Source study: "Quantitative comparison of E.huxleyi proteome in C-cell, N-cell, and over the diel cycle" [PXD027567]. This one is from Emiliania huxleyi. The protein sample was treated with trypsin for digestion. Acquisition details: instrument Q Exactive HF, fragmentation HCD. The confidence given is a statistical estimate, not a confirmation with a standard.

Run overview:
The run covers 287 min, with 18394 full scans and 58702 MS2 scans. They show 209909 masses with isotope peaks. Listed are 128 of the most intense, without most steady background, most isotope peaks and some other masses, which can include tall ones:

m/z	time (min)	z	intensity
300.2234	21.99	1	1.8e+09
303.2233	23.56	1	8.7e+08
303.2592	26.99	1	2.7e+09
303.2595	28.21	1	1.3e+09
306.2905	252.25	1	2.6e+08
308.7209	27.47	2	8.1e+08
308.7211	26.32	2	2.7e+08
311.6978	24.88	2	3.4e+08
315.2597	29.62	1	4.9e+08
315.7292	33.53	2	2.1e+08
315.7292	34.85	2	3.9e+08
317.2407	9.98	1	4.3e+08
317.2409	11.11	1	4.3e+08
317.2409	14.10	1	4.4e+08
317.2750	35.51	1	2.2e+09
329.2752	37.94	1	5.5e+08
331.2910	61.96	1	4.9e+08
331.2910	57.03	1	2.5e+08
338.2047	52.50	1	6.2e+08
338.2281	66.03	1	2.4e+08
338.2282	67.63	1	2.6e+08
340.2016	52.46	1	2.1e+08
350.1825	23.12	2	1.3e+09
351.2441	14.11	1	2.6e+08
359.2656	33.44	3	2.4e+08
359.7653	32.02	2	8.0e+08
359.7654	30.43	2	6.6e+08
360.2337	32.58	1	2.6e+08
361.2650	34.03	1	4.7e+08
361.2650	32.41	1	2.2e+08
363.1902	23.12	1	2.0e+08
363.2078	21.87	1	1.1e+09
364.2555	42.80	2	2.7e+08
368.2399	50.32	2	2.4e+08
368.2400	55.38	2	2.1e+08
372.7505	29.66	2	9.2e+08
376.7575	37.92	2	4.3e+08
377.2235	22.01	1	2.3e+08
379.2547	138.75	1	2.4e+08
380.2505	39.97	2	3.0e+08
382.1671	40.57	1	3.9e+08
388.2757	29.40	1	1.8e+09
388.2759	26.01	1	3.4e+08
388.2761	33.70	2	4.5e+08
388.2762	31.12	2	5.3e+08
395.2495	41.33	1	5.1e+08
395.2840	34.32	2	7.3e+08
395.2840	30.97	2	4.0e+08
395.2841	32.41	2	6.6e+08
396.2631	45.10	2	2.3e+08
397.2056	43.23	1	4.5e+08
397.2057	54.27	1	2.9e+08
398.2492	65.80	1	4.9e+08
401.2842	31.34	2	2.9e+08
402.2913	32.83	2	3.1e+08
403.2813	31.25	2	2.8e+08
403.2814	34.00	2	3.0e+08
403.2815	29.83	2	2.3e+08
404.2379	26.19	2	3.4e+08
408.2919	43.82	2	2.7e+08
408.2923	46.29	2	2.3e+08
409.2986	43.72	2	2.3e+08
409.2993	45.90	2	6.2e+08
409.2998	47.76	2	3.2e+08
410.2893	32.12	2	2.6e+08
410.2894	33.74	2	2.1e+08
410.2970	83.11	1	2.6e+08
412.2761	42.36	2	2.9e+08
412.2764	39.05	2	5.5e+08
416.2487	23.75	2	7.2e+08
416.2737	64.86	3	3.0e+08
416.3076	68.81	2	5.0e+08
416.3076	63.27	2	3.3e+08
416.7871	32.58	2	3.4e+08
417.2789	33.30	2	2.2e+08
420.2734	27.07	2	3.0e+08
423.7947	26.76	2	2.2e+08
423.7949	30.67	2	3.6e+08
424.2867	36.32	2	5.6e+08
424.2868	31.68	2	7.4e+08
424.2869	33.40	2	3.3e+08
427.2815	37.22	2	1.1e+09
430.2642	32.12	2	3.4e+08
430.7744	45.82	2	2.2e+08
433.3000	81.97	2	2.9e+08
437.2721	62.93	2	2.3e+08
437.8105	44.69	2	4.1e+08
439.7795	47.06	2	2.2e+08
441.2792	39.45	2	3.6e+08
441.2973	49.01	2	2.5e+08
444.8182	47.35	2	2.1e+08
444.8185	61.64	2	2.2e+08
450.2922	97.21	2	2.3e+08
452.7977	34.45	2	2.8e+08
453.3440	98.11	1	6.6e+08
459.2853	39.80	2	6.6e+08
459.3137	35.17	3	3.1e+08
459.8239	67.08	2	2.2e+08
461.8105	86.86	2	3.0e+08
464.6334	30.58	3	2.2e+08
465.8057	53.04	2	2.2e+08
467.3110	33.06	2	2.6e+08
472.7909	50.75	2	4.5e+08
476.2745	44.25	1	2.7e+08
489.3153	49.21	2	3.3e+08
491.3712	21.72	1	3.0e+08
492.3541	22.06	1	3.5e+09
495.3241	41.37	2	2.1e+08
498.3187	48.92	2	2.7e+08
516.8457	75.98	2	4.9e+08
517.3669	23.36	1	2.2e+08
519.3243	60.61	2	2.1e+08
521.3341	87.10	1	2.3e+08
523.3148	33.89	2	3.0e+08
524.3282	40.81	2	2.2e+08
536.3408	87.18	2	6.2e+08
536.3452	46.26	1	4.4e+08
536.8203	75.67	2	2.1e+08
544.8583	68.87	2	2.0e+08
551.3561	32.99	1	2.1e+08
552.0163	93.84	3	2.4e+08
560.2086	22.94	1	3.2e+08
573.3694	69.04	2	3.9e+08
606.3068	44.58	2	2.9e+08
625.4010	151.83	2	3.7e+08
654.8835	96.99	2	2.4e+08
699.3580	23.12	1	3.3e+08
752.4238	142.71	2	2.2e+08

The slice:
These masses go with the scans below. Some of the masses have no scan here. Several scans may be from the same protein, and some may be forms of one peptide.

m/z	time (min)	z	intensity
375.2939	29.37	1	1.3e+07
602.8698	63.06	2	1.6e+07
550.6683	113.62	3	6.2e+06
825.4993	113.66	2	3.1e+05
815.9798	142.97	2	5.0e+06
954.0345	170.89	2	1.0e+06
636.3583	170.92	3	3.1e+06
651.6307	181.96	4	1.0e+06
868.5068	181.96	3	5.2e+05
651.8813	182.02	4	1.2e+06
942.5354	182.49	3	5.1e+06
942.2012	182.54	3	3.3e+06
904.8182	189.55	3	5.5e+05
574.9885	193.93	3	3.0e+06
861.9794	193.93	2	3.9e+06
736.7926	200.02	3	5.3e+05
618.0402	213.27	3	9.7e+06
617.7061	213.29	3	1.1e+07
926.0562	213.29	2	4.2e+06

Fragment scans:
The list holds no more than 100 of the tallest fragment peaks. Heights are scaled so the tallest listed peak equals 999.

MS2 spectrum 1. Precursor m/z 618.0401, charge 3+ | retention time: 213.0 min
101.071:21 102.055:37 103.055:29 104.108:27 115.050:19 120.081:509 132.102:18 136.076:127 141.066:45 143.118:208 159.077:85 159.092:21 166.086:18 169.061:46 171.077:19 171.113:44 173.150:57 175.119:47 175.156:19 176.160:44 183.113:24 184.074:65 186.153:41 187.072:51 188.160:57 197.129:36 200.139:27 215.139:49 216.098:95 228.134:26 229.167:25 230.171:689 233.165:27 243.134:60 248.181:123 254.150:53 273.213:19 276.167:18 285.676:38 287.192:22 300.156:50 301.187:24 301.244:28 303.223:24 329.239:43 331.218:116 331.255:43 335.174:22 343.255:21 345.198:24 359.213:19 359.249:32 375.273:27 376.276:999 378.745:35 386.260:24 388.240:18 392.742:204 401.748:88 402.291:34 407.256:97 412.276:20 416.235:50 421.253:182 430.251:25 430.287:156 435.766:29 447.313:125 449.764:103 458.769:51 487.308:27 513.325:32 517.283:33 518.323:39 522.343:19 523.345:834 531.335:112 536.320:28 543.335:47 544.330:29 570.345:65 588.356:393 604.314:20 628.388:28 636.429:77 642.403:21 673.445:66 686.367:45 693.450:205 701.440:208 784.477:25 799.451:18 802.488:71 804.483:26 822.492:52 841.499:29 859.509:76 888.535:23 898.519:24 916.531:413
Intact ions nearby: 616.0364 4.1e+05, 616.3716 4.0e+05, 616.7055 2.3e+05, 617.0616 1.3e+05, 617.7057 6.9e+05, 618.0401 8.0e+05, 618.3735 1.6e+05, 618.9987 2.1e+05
Putative peptide: (tmt)-TVTGLTGGIEGLFK(tmt) selected as M+1 (very high)
Annotated peaks: y1 = 376.276 | y2 = 523.345 | y3 = 636.429 | y4 = 693.450 | y5 = 822.492 | b1 = 331.218 | b2 = 430.287 | b3 = 531.335 | b4 = 588.356 | b5 = 701.440 | b6 = 802.488 | b7 = 859.509 | b8 = 916.531 | y1-NH3 = 359.249 | y5-H2O = 804.483 | b2-H2O = 412.276 | b3-H2O = 513.325 | b4-H2O = 570.345 | b6-H2O = 784.477 | b7-H2O = 841.499 | b8-H2O = 898.519 | a1 = 303.223 | a2 = 402.291 | a5 = 673.445 | a8 = 888.535 | internal-GG = 115.050 | internal-TG-H2O = 141.066 | internal-GL-CO = 143.118 | internal-TG = 159.077 | internal-EG-H2O = 169.061 | internal-GL = 171.113 | internal-EG = 187.072 | internal-LT-H2O = 197.129 | internal-LT = 215.139 | internal-TGG = 216.098 | internal-GGI = 228.134 | internal-IE = 243.134 | internal-GIE = 300.156 | Imm-E = 102.055 | Imm-F = 120.081 | cleaved tag = 230.171

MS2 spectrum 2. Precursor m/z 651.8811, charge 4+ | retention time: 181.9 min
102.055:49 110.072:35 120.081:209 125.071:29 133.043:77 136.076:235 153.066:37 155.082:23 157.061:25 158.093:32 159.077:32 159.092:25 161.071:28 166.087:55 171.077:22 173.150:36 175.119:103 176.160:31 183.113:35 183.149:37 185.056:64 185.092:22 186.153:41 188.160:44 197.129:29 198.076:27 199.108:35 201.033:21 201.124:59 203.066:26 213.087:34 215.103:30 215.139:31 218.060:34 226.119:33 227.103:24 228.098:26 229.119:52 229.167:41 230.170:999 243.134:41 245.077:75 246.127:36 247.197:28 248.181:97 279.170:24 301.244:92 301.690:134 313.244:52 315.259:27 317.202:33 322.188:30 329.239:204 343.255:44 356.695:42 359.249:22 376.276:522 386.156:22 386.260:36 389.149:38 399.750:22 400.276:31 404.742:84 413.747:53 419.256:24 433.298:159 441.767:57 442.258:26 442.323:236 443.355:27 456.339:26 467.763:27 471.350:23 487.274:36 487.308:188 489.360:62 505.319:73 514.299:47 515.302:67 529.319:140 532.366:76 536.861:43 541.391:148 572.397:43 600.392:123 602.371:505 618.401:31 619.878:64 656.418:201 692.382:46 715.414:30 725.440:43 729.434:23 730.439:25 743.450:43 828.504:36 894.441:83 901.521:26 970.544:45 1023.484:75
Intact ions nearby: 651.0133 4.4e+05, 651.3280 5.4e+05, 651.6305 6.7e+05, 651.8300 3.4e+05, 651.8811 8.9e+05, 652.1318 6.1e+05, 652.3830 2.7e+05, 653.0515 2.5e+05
Putative peptide: (tmt)-VIVDSTGC(cam)LDLEK(tmt)IPEK(tmt) selected as M+1 (very high)
Annotated peaks: y1 = 376.276 | y2 = 505.319 | y3 = 602.371 | y3++ = 301.690 | y5++ = 536.861 | b1 = 329.239 | b2 = 442.323 | b3 = 541.391 | b4 = 656.418 | b5 = 743.450 | b7 = 901.521 | y1-NH3 = 359.249 | y2-H2O = 487.308 | b5-H2O = 725.440 | a1 = 301.244 | internal-C(cam)LD = 389.149 | internal-LEK(tmt) = 600.392 | internal-DLEK(tmt) = 715.414 | Imm-E = 102.055 | Imm-C(cam) = 133.043 | cleaved tag = 230.170

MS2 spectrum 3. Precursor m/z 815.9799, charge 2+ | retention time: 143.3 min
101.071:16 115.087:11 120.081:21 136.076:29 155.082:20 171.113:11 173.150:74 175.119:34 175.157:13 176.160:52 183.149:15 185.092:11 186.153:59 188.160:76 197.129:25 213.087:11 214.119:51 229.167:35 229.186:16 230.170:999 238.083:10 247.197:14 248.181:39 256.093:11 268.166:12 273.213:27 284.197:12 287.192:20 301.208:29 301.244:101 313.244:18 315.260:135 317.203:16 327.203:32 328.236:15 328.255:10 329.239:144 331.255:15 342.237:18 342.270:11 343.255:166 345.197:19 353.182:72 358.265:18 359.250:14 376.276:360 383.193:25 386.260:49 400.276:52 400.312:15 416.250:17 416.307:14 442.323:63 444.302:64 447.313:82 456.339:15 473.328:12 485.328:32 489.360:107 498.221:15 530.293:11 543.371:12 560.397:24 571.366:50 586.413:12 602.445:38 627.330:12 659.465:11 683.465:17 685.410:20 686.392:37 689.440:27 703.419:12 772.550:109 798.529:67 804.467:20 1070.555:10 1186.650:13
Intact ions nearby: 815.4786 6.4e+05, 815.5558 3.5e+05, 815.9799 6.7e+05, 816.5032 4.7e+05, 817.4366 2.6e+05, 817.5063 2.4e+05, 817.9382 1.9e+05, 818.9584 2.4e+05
Putative peptide: (tmt)-ITPGIDDEIAK(tmt) selected as M+1 (very high)
Annotated peaks: y1 = 376.276 | y2 = 447.313 | y3 = 560.397 | y4 = 689.440 | y5 = 804.467 | y9 = 1186.650 | b1 = 343.255 | b2 = 444.302 | b8 = 1070.555 | y1-H2O = 358.265 | y1-NH3 = 359.250 | y3-NH3 = 543.371 | a1 = 315.260 | a2 = 416.307 | internal-PGI = 268.166 | internal-PGID = 383.193 | internal-PGIDD = 498.221 | cleaved tag = 230.170

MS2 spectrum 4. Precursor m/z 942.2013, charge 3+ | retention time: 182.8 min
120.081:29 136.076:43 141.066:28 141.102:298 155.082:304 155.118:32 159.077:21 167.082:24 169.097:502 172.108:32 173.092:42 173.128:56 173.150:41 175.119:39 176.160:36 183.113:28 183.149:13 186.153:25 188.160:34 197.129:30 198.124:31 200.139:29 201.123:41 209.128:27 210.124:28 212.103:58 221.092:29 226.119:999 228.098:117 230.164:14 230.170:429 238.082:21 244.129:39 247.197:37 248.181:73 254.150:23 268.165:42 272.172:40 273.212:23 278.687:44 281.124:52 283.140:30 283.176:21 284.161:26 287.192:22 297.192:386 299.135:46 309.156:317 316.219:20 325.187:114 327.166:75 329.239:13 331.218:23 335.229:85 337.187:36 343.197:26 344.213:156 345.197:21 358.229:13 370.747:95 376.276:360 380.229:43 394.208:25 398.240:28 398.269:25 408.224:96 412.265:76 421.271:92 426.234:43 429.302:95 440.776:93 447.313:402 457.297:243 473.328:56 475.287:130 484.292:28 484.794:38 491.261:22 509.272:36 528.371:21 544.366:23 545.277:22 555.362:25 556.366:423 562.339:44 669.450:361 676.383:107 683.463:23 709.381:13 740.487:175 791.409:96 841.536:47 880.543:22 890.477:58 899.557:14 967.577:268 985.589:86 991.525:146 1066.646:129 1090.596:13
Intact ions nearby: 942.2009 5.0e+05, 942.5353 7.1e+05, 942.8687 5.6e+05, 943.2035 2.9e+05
Putative peptide: (tmt)-NIVIATGSVPAGVPGATVTVDNDAK(tmt) (very high)
Annotated peaks: y1 = 376.276 | y2 = 447.313 | y3 = 562.339 | y4 = 676.383 | y5 = 791.409 | y6 = 890.477 | y7 = 991.525 | y8 = 1090.596 | b1 = 344.213 | b2 = 457.297 | b3 = 556.366 | b4 = 669.450 | b5 = 740.487 | b6 = 841.536 | b8 = 985.589 | b7-H2O = 880.543 | b8-H2O = 967.577 | b9-H2O = 1066.646 | a1 = 316.219 | a2 = 429.302 | a3 = 528.371 | internal-PAG = 226.119 | internal-GSV = 244.129 | internal-GVP = 254.150 | internal-VPA = 268.165 | internal-SVP = 284.161 | internal-VPAG = 325.187 | internal-PGAT = 327.166 | internal-IATG = 343.197 | internal-PGATV = 426.234 | cleaved tag = 230.170

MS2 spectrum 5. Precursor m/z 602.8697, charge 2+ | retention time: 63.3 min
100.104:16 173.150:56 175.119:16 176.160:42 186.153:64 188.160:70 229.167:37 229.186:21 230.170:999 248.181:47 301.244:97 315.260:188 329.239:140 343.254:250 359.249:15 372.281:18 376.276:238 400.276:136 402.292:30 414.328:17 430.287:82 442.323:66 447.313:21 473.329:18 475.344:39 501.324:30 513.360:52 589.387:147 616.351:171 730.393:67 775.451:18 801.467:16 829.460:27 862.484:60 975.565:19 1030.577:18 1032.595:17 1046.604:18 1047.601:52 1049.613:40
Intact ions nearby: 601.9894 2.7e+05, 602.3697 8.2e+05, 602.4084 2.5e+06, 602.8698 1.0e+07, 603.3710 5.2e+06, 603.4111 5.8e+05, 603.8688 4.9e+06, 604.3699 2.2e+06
Putative peptide: (tmt)-ISADNVK(tmt) (moderate); else (tmt)-LSADNVK(tmt) (very low)
Annotated peaks (first sequence): y1 = 376.276 | y2 = 475.344 | y3 = 589.387 | y5 = 775.451 | y6 = 862.484 | b1 = 343.254 | b2 = 430.287 | b3 = 501.324 | b4 = 616.351 | b5 = 730.393 | b6 = 829.460 | y1-NH3 = 359.249 | a1 = 315.260 | a2 = 402.292 | a3 = 473.329 | a6 = 801.467 | cleaved tag = 230.170

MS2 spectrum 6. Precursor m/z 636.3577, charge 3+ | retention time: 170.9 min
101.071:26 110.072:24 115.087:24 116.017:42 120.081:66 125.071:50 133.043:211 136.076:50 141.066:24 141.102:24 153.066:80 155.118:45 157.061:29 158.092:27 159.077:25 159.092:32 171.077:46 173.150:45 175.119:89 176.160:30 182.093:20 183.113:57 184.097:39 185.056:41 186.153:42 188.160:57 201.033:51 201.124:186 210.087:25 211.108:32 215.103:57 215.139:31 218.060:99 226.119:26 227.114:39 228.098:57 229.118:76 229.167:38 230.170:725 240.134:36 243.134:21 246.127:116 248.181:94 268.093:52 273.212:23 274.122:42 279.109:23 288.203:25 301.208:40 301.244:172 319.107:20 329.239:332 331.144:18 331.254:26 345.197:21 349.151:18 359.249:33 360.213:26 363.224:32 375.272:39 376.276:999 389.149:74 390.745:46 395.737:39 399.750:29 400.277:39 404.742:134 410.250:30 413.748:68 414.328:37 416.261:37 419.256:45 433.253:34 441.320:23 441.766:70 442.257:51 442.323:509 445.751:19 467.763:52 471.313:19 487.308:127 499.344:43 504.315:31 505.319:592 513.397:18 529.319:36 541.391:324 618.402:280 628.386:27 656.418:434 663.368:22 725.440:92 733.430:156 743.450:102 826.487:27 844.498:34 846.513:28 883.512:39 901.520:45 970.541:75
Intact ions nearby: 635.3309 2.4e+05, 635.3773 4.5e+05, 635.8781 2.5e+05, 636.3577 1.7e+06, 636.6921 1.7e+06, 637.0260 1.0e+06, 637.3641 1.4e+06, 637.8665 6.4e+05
Putative peptide: (tmt)-VIVDSTGC(cam)LDLEK(tmt) (very high)
Annotated peaks: y1 = 376.276 | y2 = 505.319 | y3 = 618.402 | y4 = 733.430 | y5 = 846.513 | b1 = 329.239 | b2 = 442.323 | b3 = 541.391 | b4 = 656.418 | b5 = 743.450 | b6 = 844.498 | b7 = 901.520 | y1-NH3 = 359.249 | y2-H2O = 487.308 | b5-H2O = 725.440 | b6-H2O = 826.487 | b7-H2O = 883.512 | a1 = 301.244 | a2 = 414.328 | a3 = 513.397 | internal-TG-H2O = 141.066 | internal-TG = 159.077 | internal-LD-CO = 201.124 | internal-VD = 215.103 | internal-LE-CO = 215.139 | internal-GC(cam) = 218.060 | internal-LD = 229.118 | internal-LE = 243.134 | internal-C(cam)L-CO = 246.127 | internal-C(cam)L = 274.122 | internal-TGC(cam) = 319.107 | internal-GC(cam)L = 331.144 | internal-C(cam)LD = 389.149 | Imm-C(cam) = 133.043 | cleaved tag = 230.170

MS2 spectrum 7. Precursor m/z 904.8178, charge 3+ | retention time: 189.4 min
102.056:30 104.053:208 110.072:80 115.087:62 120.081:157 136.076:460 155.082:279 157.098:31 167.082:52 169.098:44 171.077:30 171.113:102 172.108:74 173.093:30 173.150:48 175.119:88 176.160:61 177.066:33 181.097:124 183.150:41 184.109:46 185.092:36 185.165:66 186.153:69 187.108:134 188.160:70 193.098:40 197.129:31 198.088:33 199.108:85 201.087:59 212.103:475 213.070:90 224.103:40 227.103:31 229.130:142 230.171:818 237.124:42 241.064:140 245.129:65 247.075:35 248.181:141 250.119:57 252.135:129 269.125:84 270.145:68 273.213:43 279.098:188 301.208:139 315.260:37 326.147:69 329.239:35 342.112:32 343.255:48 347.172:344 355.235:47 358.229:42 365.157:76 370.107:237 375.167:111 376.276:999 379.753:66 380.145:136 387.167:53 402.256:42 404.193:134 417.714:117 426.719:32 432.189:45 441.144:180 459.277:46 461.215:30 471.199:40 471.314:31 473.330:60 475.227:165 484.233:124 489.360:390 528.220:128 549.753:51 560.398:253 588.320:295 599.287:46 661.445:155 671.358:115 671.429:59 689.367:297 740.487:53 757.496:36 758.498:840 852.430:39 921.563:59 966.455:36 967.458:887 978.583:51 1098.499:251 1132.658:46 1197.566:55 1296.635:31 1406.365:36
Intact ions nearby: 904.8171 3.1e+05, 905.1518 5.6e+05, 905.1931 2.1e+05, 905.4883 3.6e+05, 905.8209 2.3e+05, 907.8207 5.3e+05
Putative peptide: (tmt)-ATGETYDMVVIGGGPGGYPTAIK(tmt) (very high)
Annotated peaks: y1 = 376.276 | y2 = 489.360 | y3 = 560.398 | y4 = 661.445 | y5 = 758.498 | y5++ = 379.753 | y6 = 921.563 | y7 = 978.583 | y9 = 1132.658 | b1 = 301.208 | b2 = 402.256 | b3 = 459.277 | b4 = 588.320 | b5 = 689.367 | b6 = 852.430 | b7 = 967.458 | b8 = 1098.499 | b9 = 1197.566 | b10 = 1296.635 | y5-H2O = 740.487 | b5-H2O = 671.358 | a1 = 273.213 | internal-GP = 155.082 | internal-IG = 171.113 | internal-TA = 173.093 | internal-PT-H2O = 181.097 | internal-PT = 199.108 | internal-GGP = 212.103 | internal-DM = 247.075 | internal-PTA-H2O = 252.135 | internal-GGGP = 269.125 | internal-PTA = 270.145 | internal-YD = 279.098 | internal-PGGY = 375.167 | internal-TYD = 380.145 | Imm-E = 102.056 | Imm-M = 104.053 | Imm-Y = 136.076 | cleaved tag = 230.171

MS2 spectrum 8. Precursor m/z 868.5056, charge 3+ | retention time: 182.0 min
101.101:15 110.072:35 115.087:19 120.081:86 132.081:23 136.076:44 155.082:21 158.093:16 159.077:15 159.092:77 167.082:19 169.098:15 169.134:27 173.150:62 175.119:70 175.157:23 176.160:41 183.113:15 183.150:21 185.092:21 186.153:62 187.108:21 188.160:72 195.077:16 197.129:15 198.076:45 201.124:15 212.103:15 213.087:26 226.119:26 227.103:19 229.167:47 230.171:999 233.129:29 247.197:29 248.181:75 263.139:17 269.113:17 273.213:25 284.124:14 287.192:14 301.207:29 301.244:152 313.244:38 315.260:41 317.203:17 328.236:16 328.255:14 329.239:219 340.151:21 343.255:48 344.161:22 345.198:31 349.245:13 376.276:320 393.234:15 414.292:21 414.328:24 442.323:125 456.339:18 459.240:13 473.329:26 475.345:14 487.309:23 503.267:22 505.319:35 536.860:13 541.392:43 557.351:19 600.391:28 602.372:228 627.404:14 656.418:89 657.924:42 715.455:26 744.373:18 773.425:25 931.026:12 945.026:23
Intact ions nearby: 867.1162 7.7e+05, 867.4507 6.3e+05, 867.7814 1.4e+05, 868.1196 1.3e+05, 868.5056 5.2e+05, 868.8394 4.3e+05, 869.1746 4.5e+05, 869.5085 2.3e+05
Relative to scan 6, this peptide measures about 696.44 Da heavier. The peaks in common include that scan's b1, b2, b3, b4, y1 and y2.
Putative peptide: (tmt)-VIVDSTGC(cam)LDLEK(tmt)IPEK(tmt) (very high)
Annotated peaks: y1 = 376.276 | y2 = 505.319 | y3 = 602.372 | y4 = 715.455 | y5++ = 536.860 | y7++ = 657.924 | y12++ = 931.026 | b1 = 329.239 | b2 = 442.323 | b3 = 541.392 | b4 = 656.418 | b13++ = 945.026 | y2-H2O = 487.309 | a1 = 301.244 | a2 = 414.328 | internal-LEK(tmt) = 600.391 | cleaved tag = 230.171

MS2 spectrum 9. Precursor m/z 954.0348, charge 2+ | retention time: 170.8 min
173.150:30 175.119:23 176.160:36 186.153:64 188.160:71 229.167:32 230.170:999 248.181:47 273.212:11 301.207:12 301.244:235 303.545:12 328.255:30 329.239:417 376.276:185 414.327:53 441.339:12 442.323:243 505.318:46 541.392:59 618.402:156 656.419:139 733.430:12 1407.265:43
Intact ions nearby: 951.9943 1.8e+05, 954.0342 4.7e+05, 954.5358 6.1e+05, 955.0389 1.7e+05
Same neutral mass as scan 6, at another charge and at about the same time. The peaks in common include that scan's b1, b2, b3, b4, y1, y2, y3 and y4.
Putative peptide: (tmt)-VIVDSTGC(cam)LDLEK(tmt) (very high)
Annotated peaks: y1 = 376.276 | y2 = 505.318 | y3 = 618.402 | y4 = 733.430 | b1 = 329.239 | b2 = 442.323 | b3 = 541.392 | b4 = 656.419 | a1 = 301.244 | a2 = 414.327 | cleaved tag = 230.170

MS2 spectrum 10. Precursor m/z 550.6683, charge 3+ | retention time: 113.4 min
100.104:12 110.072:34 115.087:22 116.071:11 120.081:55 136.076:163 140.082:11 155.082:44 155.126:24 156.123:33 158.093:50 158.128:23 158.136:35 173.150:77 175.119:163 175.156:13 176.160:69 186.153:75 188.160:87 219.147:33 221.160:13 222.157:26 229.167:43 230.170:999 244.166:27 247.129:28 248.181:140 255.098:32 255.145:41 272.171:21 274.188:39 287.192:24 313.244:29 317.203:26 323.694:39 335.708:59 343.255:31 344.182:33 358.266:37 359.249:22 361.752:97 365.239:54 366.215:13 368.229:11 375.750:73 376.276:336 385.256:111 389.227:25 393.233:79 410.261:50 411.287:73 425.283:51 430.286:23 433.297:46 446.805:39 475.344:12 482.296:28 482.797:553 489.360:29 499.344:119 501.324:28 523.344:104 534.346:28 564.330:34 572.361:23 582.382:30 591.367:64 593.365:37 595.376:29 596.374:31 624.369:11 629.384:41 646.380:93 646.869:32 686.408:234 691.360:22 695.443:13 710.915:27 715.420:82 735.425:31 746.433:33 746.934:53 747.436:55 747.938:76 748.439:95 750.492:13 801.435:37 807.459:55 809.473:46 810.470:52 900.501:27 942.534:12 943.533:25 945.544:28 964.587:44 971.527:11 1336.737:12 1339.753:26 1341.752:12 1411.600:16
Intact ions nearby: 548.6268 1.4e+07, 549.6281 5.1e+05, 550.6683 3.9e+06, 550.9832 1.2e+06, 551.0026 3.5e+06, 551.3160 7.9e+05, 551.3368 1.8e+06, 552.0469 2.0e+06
Putative peptide: (tmt)-YK(tmt)VDYFK(tmt) (very high)
Annotated peaks: y1 = 376.276 | y2 = 523.344 | y3 = 686.408 | y4 = 801.435 | y5 = 900.501 | y6++ = 629.384 | b1 = 393.233 | b2 = 750.492 | b2++ = 375.750 | b3++ = 425.283 | b4 = 964.587 | b4++ = 482.797 | b5++ = 564.330 | y1-H2O = 358.266 | y1-NH3 = 359.249 | a1 = 365.239 | internal-K(tmt)VD = 572.361 | internal-K(tmt)VDY = 735.425 | Imm-F = 120.081 | Imm-Y = 136.076 | cleaved tag = 230.170

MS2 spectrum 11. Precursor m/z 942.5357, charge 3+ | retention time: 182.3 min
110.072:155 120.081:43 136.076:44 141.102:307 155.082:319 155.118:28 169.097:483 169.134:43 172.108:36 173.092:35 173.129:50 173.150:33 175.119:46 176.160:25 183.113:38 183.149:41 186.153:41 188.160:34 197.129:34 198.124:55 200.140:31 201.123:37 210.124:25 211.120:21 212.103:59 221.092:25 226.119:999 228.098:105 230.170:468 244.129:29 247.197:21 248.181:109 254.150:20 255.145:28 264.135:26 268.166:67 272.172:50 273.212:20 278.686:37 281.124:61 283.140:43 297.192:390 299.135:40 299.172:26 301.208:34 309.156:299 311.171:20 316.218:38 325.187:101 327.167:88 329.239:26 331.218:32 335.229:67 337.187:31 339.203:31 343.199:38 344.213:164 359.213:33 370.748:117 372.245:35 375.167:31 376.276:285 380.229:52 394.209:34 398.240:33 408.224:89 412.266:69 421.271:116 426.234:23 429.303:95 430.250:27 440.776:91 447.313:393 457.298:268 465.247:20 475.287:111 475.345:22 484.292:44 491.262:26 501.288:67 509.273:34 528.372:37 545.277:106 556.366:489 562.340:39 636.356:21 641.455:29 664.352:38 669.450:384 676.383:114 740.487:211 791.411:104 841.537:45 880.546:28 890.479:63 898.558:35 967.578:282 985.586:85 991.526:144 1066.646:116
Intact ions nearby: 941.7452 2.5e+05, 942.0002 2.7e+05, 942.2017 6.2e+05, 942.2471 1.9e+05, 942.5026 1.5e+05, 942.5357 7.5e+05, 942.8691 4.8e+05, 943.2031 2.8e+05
Putative peptide: (tmt)-NIVIATGSVPAGVPGATVTVDNDAK(tmt) selected as M+1 (very high)
Annotated peaks: y1 = 376.276 | y2 = 447.313 | y3 = 562.340 | y4 = 676.383 | y5 = 791.411 | y6 = 890.479 | y7 = 991.526 | b1 = 344.213 | b2 = 457.298 | b3 = 556.366 | b4 = 669.450 | b5 = 740.487 | b6 = 841.537 | b7 = 898.558 | b8 = 985.586 | b7-H2O = 880.546 | b8-H2O = 967.578 | b9-H2O = 1066.646 | a1 = 316.218 | a2 = 429.303 | a3 = 528.372 | a4 = 641.455 | internal-PAG = 226.119 | internal-GSV = 244.129 | internal-GVP = 254.150 | internal-VPA = 268.166 | internal-GVPG = 311.171 | internal-VPAG = 325.187 | internal-PGAT = 327.167 | internal-IATG = 343.199 | internal-PGATV = 426.234 | cleaved tag = 230.170

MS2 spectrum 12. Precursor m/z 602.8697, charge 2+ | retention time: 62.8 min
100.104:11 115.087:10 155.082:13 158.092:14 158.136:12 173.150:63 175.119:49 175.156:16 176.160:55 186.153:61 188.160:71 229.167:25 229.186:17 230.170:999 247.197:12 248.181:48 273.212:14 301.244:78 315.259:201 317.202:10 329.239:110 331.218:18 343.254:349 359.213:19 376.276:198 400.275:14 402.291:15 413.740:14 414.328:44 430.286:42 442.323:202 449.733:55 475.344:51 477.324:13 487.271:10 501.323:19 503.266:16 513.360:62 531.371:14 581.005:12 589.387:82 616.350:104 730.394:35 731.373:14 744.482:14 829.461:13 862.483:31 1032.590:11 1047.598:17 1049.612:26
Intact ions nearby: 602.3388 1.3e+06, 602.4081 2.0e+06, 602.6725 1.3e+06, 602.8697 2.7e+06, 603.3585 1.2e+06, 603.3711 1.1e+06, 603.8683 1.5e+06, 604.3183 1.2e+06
Putative peptide: (tmt)-ISADNVK(tmt) (moderate); else (tmt)-LSADNVK(tmt) (very low)
Annotated peaks (first sequence): y1 = 376.276 | y2 = 475.344 | y3 = 589.387 | y6 = 862.483 | b1 = 343.254 | b2 = 430.286 | b3 = 501.323 | b4 = 616.350 | b5 = 730.394 | b6 = 829.461 | a1 = 315.259 | a2 = 402.291 | cleaved tag = 230.170

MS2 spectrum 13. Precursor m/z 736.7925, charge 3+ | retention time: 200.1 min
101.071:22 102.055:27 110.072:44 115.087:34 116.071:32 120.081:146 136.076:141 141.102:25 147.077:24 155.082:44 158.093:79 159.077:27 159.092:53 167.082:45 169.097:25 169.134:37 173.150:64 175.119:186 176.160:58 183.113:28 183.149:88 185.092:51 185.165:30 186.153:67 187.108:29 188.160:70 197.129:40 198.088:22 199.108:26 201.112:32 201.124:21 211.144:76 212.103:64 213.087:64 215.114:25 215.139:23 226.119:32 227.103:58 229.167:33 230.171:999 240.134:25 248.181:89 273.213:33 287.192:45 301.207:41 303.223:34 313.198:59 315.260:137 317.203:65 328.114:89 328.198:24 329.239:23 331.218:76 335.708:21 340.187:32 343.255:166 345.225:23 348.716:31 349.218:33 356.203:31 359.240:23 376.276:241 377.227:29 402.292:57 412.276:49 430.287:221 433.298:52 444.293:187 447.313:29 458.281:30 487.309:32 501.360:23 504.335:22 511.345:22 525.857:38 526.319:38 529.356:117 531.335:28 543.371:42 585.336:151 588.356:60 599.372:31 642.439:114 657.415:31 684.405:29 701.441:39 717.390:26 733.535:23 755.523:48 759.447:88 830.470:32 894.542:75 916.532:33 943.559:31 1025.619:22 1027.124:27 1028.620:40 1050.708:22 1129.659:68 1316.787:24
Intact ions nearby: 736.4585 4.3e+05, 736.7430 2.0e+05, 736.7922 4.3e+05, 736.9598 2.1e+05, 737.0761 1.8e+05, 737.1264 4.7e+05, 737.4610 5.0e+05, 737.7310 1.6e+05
Putative peptide: (tmt)-TVTGLTGGIEGLFK(tmt)K(tmt) (high)
Annotated peaks: y1 = 376.276 | y2 = 733.535 | y5 = 1050.708 | y5++ = 525.857 | b1 = 331.218 | b2 = 430.287 | b3 = 531.335 | b4 = 588.356 | b5 = 701.441 | b8 = 916.532 | b2-H2O = 412.276 | a1 = 303.223 | a2 = 402.292 | Imm-E = 102.055 | Imm-F = 120.081 | cleaved tag = 230.171

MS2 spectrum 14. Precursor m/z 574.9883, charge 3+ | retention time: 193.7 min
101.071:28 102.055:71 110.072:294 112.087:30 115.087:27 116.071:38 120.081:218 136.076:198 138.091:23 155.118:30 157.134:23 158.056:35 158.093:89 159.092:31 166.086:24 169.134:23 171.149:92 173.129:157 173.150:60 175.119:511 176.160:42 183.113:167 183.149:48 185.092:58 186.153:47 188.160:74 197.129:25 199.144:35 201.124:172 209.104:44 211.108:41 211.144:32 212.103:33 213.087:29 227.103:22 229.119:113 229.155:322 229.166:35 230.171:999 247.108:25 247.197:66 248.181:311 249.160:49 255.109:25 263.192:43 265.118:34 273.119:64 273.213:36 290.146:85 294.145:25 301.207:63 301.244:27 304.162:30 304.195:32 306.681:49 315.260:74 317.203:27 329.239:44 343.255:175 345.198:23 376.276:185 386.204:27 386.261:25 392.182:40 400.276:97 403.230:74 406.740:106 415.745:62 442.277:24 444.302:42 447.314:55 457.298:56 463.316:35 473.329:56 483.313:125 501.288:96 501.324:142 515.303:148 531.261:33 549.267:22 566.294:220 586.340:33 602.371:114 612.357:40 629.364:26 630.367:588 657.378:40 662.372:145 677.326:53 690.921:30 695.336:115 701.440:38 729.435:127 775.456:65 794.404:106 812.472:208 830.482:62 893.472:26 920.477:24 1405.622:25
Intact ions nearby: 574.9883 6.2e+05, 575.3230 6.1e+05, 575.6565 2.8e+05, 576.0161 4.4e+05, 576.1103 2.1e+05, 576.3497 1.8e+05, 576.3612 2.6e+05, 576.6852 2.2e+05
Putative peptide: (tmt)-LGTEVTVVEYLDR (very high)
Annotated peaks: y1 = 175.119 | y2 = 290.146 | y3 = 403.230 | y4 = 566.294 | y5 = 695.336 | y6 = 794.404 | y7 = 893.472 | b1 = 343.255 | b2 = 400.276 | b3 = 501.324 | b4 = 630.367 | b5 = 729.435 | b6 = 830.482 | y1-NH3 = 158.093 | y2-NH3 = 273.119 | y3-NH3 = 386.204 | y4-NH3 = 549.267 | y5-H2O = 677.326 | b3-H2O = 483.313 | b4-H2O = 612.357 | b6-H2O = 812.472 | a1 = 315.260 | a3 = 473.329 | a4 = 602.371 | a5 = 701.440 | internal-VEY = 392.182 | Imm-E = 102.055 | Imm-R-NH3 = 112.087 | Imm-Y = 136.076 | cleaved tag = 230.171

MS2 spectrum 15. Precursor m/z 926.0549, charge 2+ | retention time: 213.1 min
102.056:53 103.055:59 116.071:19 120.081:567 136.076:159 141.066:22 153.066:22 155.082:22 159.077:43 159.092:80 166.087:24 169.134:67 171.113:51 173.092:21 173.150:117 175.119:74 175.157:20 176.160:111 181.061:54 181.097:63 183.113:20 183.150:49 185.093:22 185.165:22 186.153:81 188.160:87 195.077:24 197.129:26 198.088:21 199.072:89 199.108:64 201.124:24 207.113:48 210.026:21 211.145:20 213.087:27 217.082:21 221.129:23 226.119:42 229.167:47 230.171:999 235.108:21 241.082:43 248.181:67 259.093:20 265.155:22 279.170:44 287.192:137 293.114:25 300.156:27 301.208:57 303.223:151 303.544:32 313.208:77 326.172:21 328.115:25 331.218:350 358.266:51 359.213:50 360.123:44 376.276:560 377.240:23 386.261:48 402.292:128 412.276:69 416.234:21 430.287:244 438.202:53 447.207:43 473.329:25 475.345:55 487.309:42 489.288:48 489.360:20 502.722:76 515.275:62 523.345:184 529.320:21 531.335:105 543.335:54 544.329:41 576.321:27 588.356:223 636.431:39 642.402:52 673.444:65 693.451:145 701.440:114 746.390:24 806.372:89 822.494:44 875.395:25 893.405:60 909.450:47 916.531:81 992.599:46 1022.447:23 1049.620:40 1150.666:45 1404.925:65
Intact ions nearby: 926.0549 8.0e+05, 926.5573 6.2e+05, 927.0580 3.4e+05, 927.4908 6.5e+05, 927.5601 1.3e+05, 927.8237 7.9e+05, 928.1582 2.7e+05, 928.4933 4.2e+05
Against scan 13, the neutral mass is about 357.26 Da lighter. The peaks in common include scan 13's b1, b2, b3, b4, b5, b8 and y1. Moved by the same mass: that scan's y5 to 693.451 (y4 here).
Putative peptide: (tmt)-TVTGLTGGIEGLFK(tmt) (very high)
Annotated peaks: y1 = 376.276 | y2 = 523.345 | y3 = 636.431 | y4 = 693.451 | y5 = 822.494 | y7 = 992.599 | y8 = 1049.620 | y9 = 1150.666 | b1 = 331.218 | b2 = 430.287 | b3 = 531.335 | b4 = 588.356 | b5 = 701.440 | b8 = 916.531 | y1-H2O = 358.266 | b2-H2O = 412.276 | a1 = 303.223 | a2 = 402.292 | a5 = 673.444 | internal-GIE = 300.156 | Imm-E = 102.056 | Imm-F = 120.081 | cleaved tag = 230.171

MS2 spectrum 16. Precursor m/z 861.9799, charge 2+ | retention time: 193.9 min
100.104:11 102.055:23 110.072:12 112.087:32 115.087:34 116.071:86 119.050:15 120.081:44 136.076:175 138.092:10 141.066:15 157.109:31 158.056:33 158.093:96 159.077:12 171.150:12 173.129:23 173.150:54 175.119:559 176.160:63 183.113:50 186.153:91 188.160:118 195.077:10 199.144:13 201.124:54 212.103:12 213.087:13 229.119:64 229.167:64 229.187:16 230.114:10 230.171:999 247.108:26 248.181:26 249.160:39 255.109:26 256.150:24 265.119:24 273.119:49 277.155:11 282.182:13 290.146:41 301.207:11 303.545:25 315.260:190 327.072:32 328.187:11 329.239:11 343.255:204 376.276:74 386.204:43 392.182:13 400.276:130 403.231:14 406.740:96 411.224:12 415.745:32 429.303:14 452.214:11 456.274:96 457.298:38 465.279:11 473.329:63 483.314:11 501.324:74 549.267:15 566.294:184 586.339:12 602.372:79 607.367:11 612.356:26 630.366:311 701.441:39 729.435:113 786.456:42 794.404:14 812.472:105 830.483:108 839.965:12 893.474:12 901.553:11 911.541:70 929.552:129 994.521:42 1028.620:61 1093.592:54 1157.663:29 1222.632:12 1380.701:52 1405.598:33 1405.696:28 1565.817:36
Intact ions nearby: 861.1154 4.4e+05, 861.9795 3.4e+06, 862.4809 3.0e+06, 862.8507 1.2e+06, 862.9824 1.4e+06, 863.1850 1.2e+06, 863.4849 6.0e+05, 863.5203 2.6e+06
Same neutral mass as scan 14, at another charge and at about the same time. The peaks in common include that scan's b5, b6, y1, y2, y3, y4, y6 and y7.
Putative peptide: (tmt)-LGTEVTVVEYLDR (very high)
Annotated peaks: y1 = 175.119 | y2 = 290.146 | y3 = 403.231 | y4 = 566.294 | y6 = 794.404 | y7 = 893.474 | y8 = 994.521 | y9 = 1093.592 | y10 = 1222.632 | y12 = 1380.701 | b1 = 343.255 | b2 = 400.276 | b3 = 501.324 | b4 = 630.366 | b5 = 729.435 | b6 = 830.483 | b7 = 929.552 | b8 = 1028.620 | b9 = 1157.663 | y1-H2O = 157.109 | y1-NH3 = 158.093 | y2-NH3 = 273.119 | y3-NH3 = 386.204 | y4-NH3 = 549.267 | b3-H2O = 483.314 | b4-H2O = 612.356 | b6-H2O = 812.472 | b7-H2O = 911.541 | a1 = 315.260 | a3 = 473.329 | a4 = 602.372 | a5 = 701.441 | a7 = 901.553 | internal-GT-H2O = 141.066 | internal-GT = 159.077 | internal-VV-CO = 171.150 | internal-VT-CO = 173.129 | internal-VT-H2O = 183.113 | internal-VV = 199.144 | internal-VT = 201.124 | internal-EV = 229.119 | internal-YL-CO = 249.160 | internal-YL = 277.155 | internal-VVE = 328.187 | internal-VEY = 392.182 | Imm-E = 102.055 | Imm-R-NH3 = 112.087 | Imm-Y = 136.076 | cleaved tag = 230.171

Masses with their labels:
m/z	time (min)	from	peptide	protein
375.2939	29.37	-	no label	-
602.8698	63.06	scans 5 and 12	(tmt)-ISADNVK(tmt) (I or L uncertain)	DLD1
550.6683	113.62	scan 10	(tmt)-YK(tmt)VDYFK(tmt)	DLD1
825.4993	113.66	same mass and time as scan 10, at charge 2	(tmt)-YK(tmt)VDYFK(tmt)	DLD1
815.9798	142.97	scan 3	(tmt)-ITPGIDDEIAK(tmt) selected as M+1	DLD1
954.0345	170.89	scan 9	(tmt)-VIVDSTGC(cam)LDLEK(tmt)	DLD1
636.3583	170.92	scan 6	(tmt)-VIVDSTGC(cam)LDLEK(tmt)	DLD1
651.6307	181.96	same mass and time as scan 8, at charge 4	(tmt)-VIVDSTGC(cam)LDLEK(tmt)IPEK(tmt)	DLD1
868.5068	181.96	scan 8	(tmt)-VIVDSTGC(cam)LDLEK(tmt)IPEK(tmt)	DLD1
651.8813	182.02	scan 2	(tmt)-VIVDSTGC(cam)LDLEK(tmt)IPEK(tmt) selected as M+1	DLD1
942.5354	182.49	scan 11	(tmt)-NIVIATGSVPAGVPGATVTVDNDAK(tmt) selected as M+1	DLD1
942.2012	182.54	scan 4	(tmt)-NIVIATGSVPAGVPGATVTVDNDAK(tmt)	DLD1
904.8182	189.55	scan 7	(tmt)-ATGETYDMVVIGGGPGGYPTAIK(tmt)	DLD1
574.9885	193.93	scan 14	(tmt)-LGTEVTVVEYLDR	DLD1
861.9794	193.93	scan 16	(tmt)-LGTEVTVVEYLDR	DLD1
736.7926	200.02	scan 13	(tmt)-TVTGLTGGIEGLFK(tmt)K(tmt)	DLD1
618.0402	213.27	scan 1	(tmt)-TVTGLTGGIEGLFK(tmt) selected as M+1	DLD1
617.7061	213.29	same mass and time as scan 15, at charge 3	(tmt)-TVTGLTGGIEGLFK(tmt)	DLD1
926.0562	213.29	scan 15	(tmt)-TVTGLTGGIEGLFK(tmt)	DLD1

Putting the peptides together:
- Scans 1, 2, 3, 4, 5, 6, 7, 8, 9, 10, 11, 12, 13, 14, 15 and 16: 10 peptides of Dihydrolipoyl dehydrogenase (DLD1, R1FEK3). These scans cover residues 19-41, 92-98, 111-132, 160-201 and 221-244 of its 495 residues.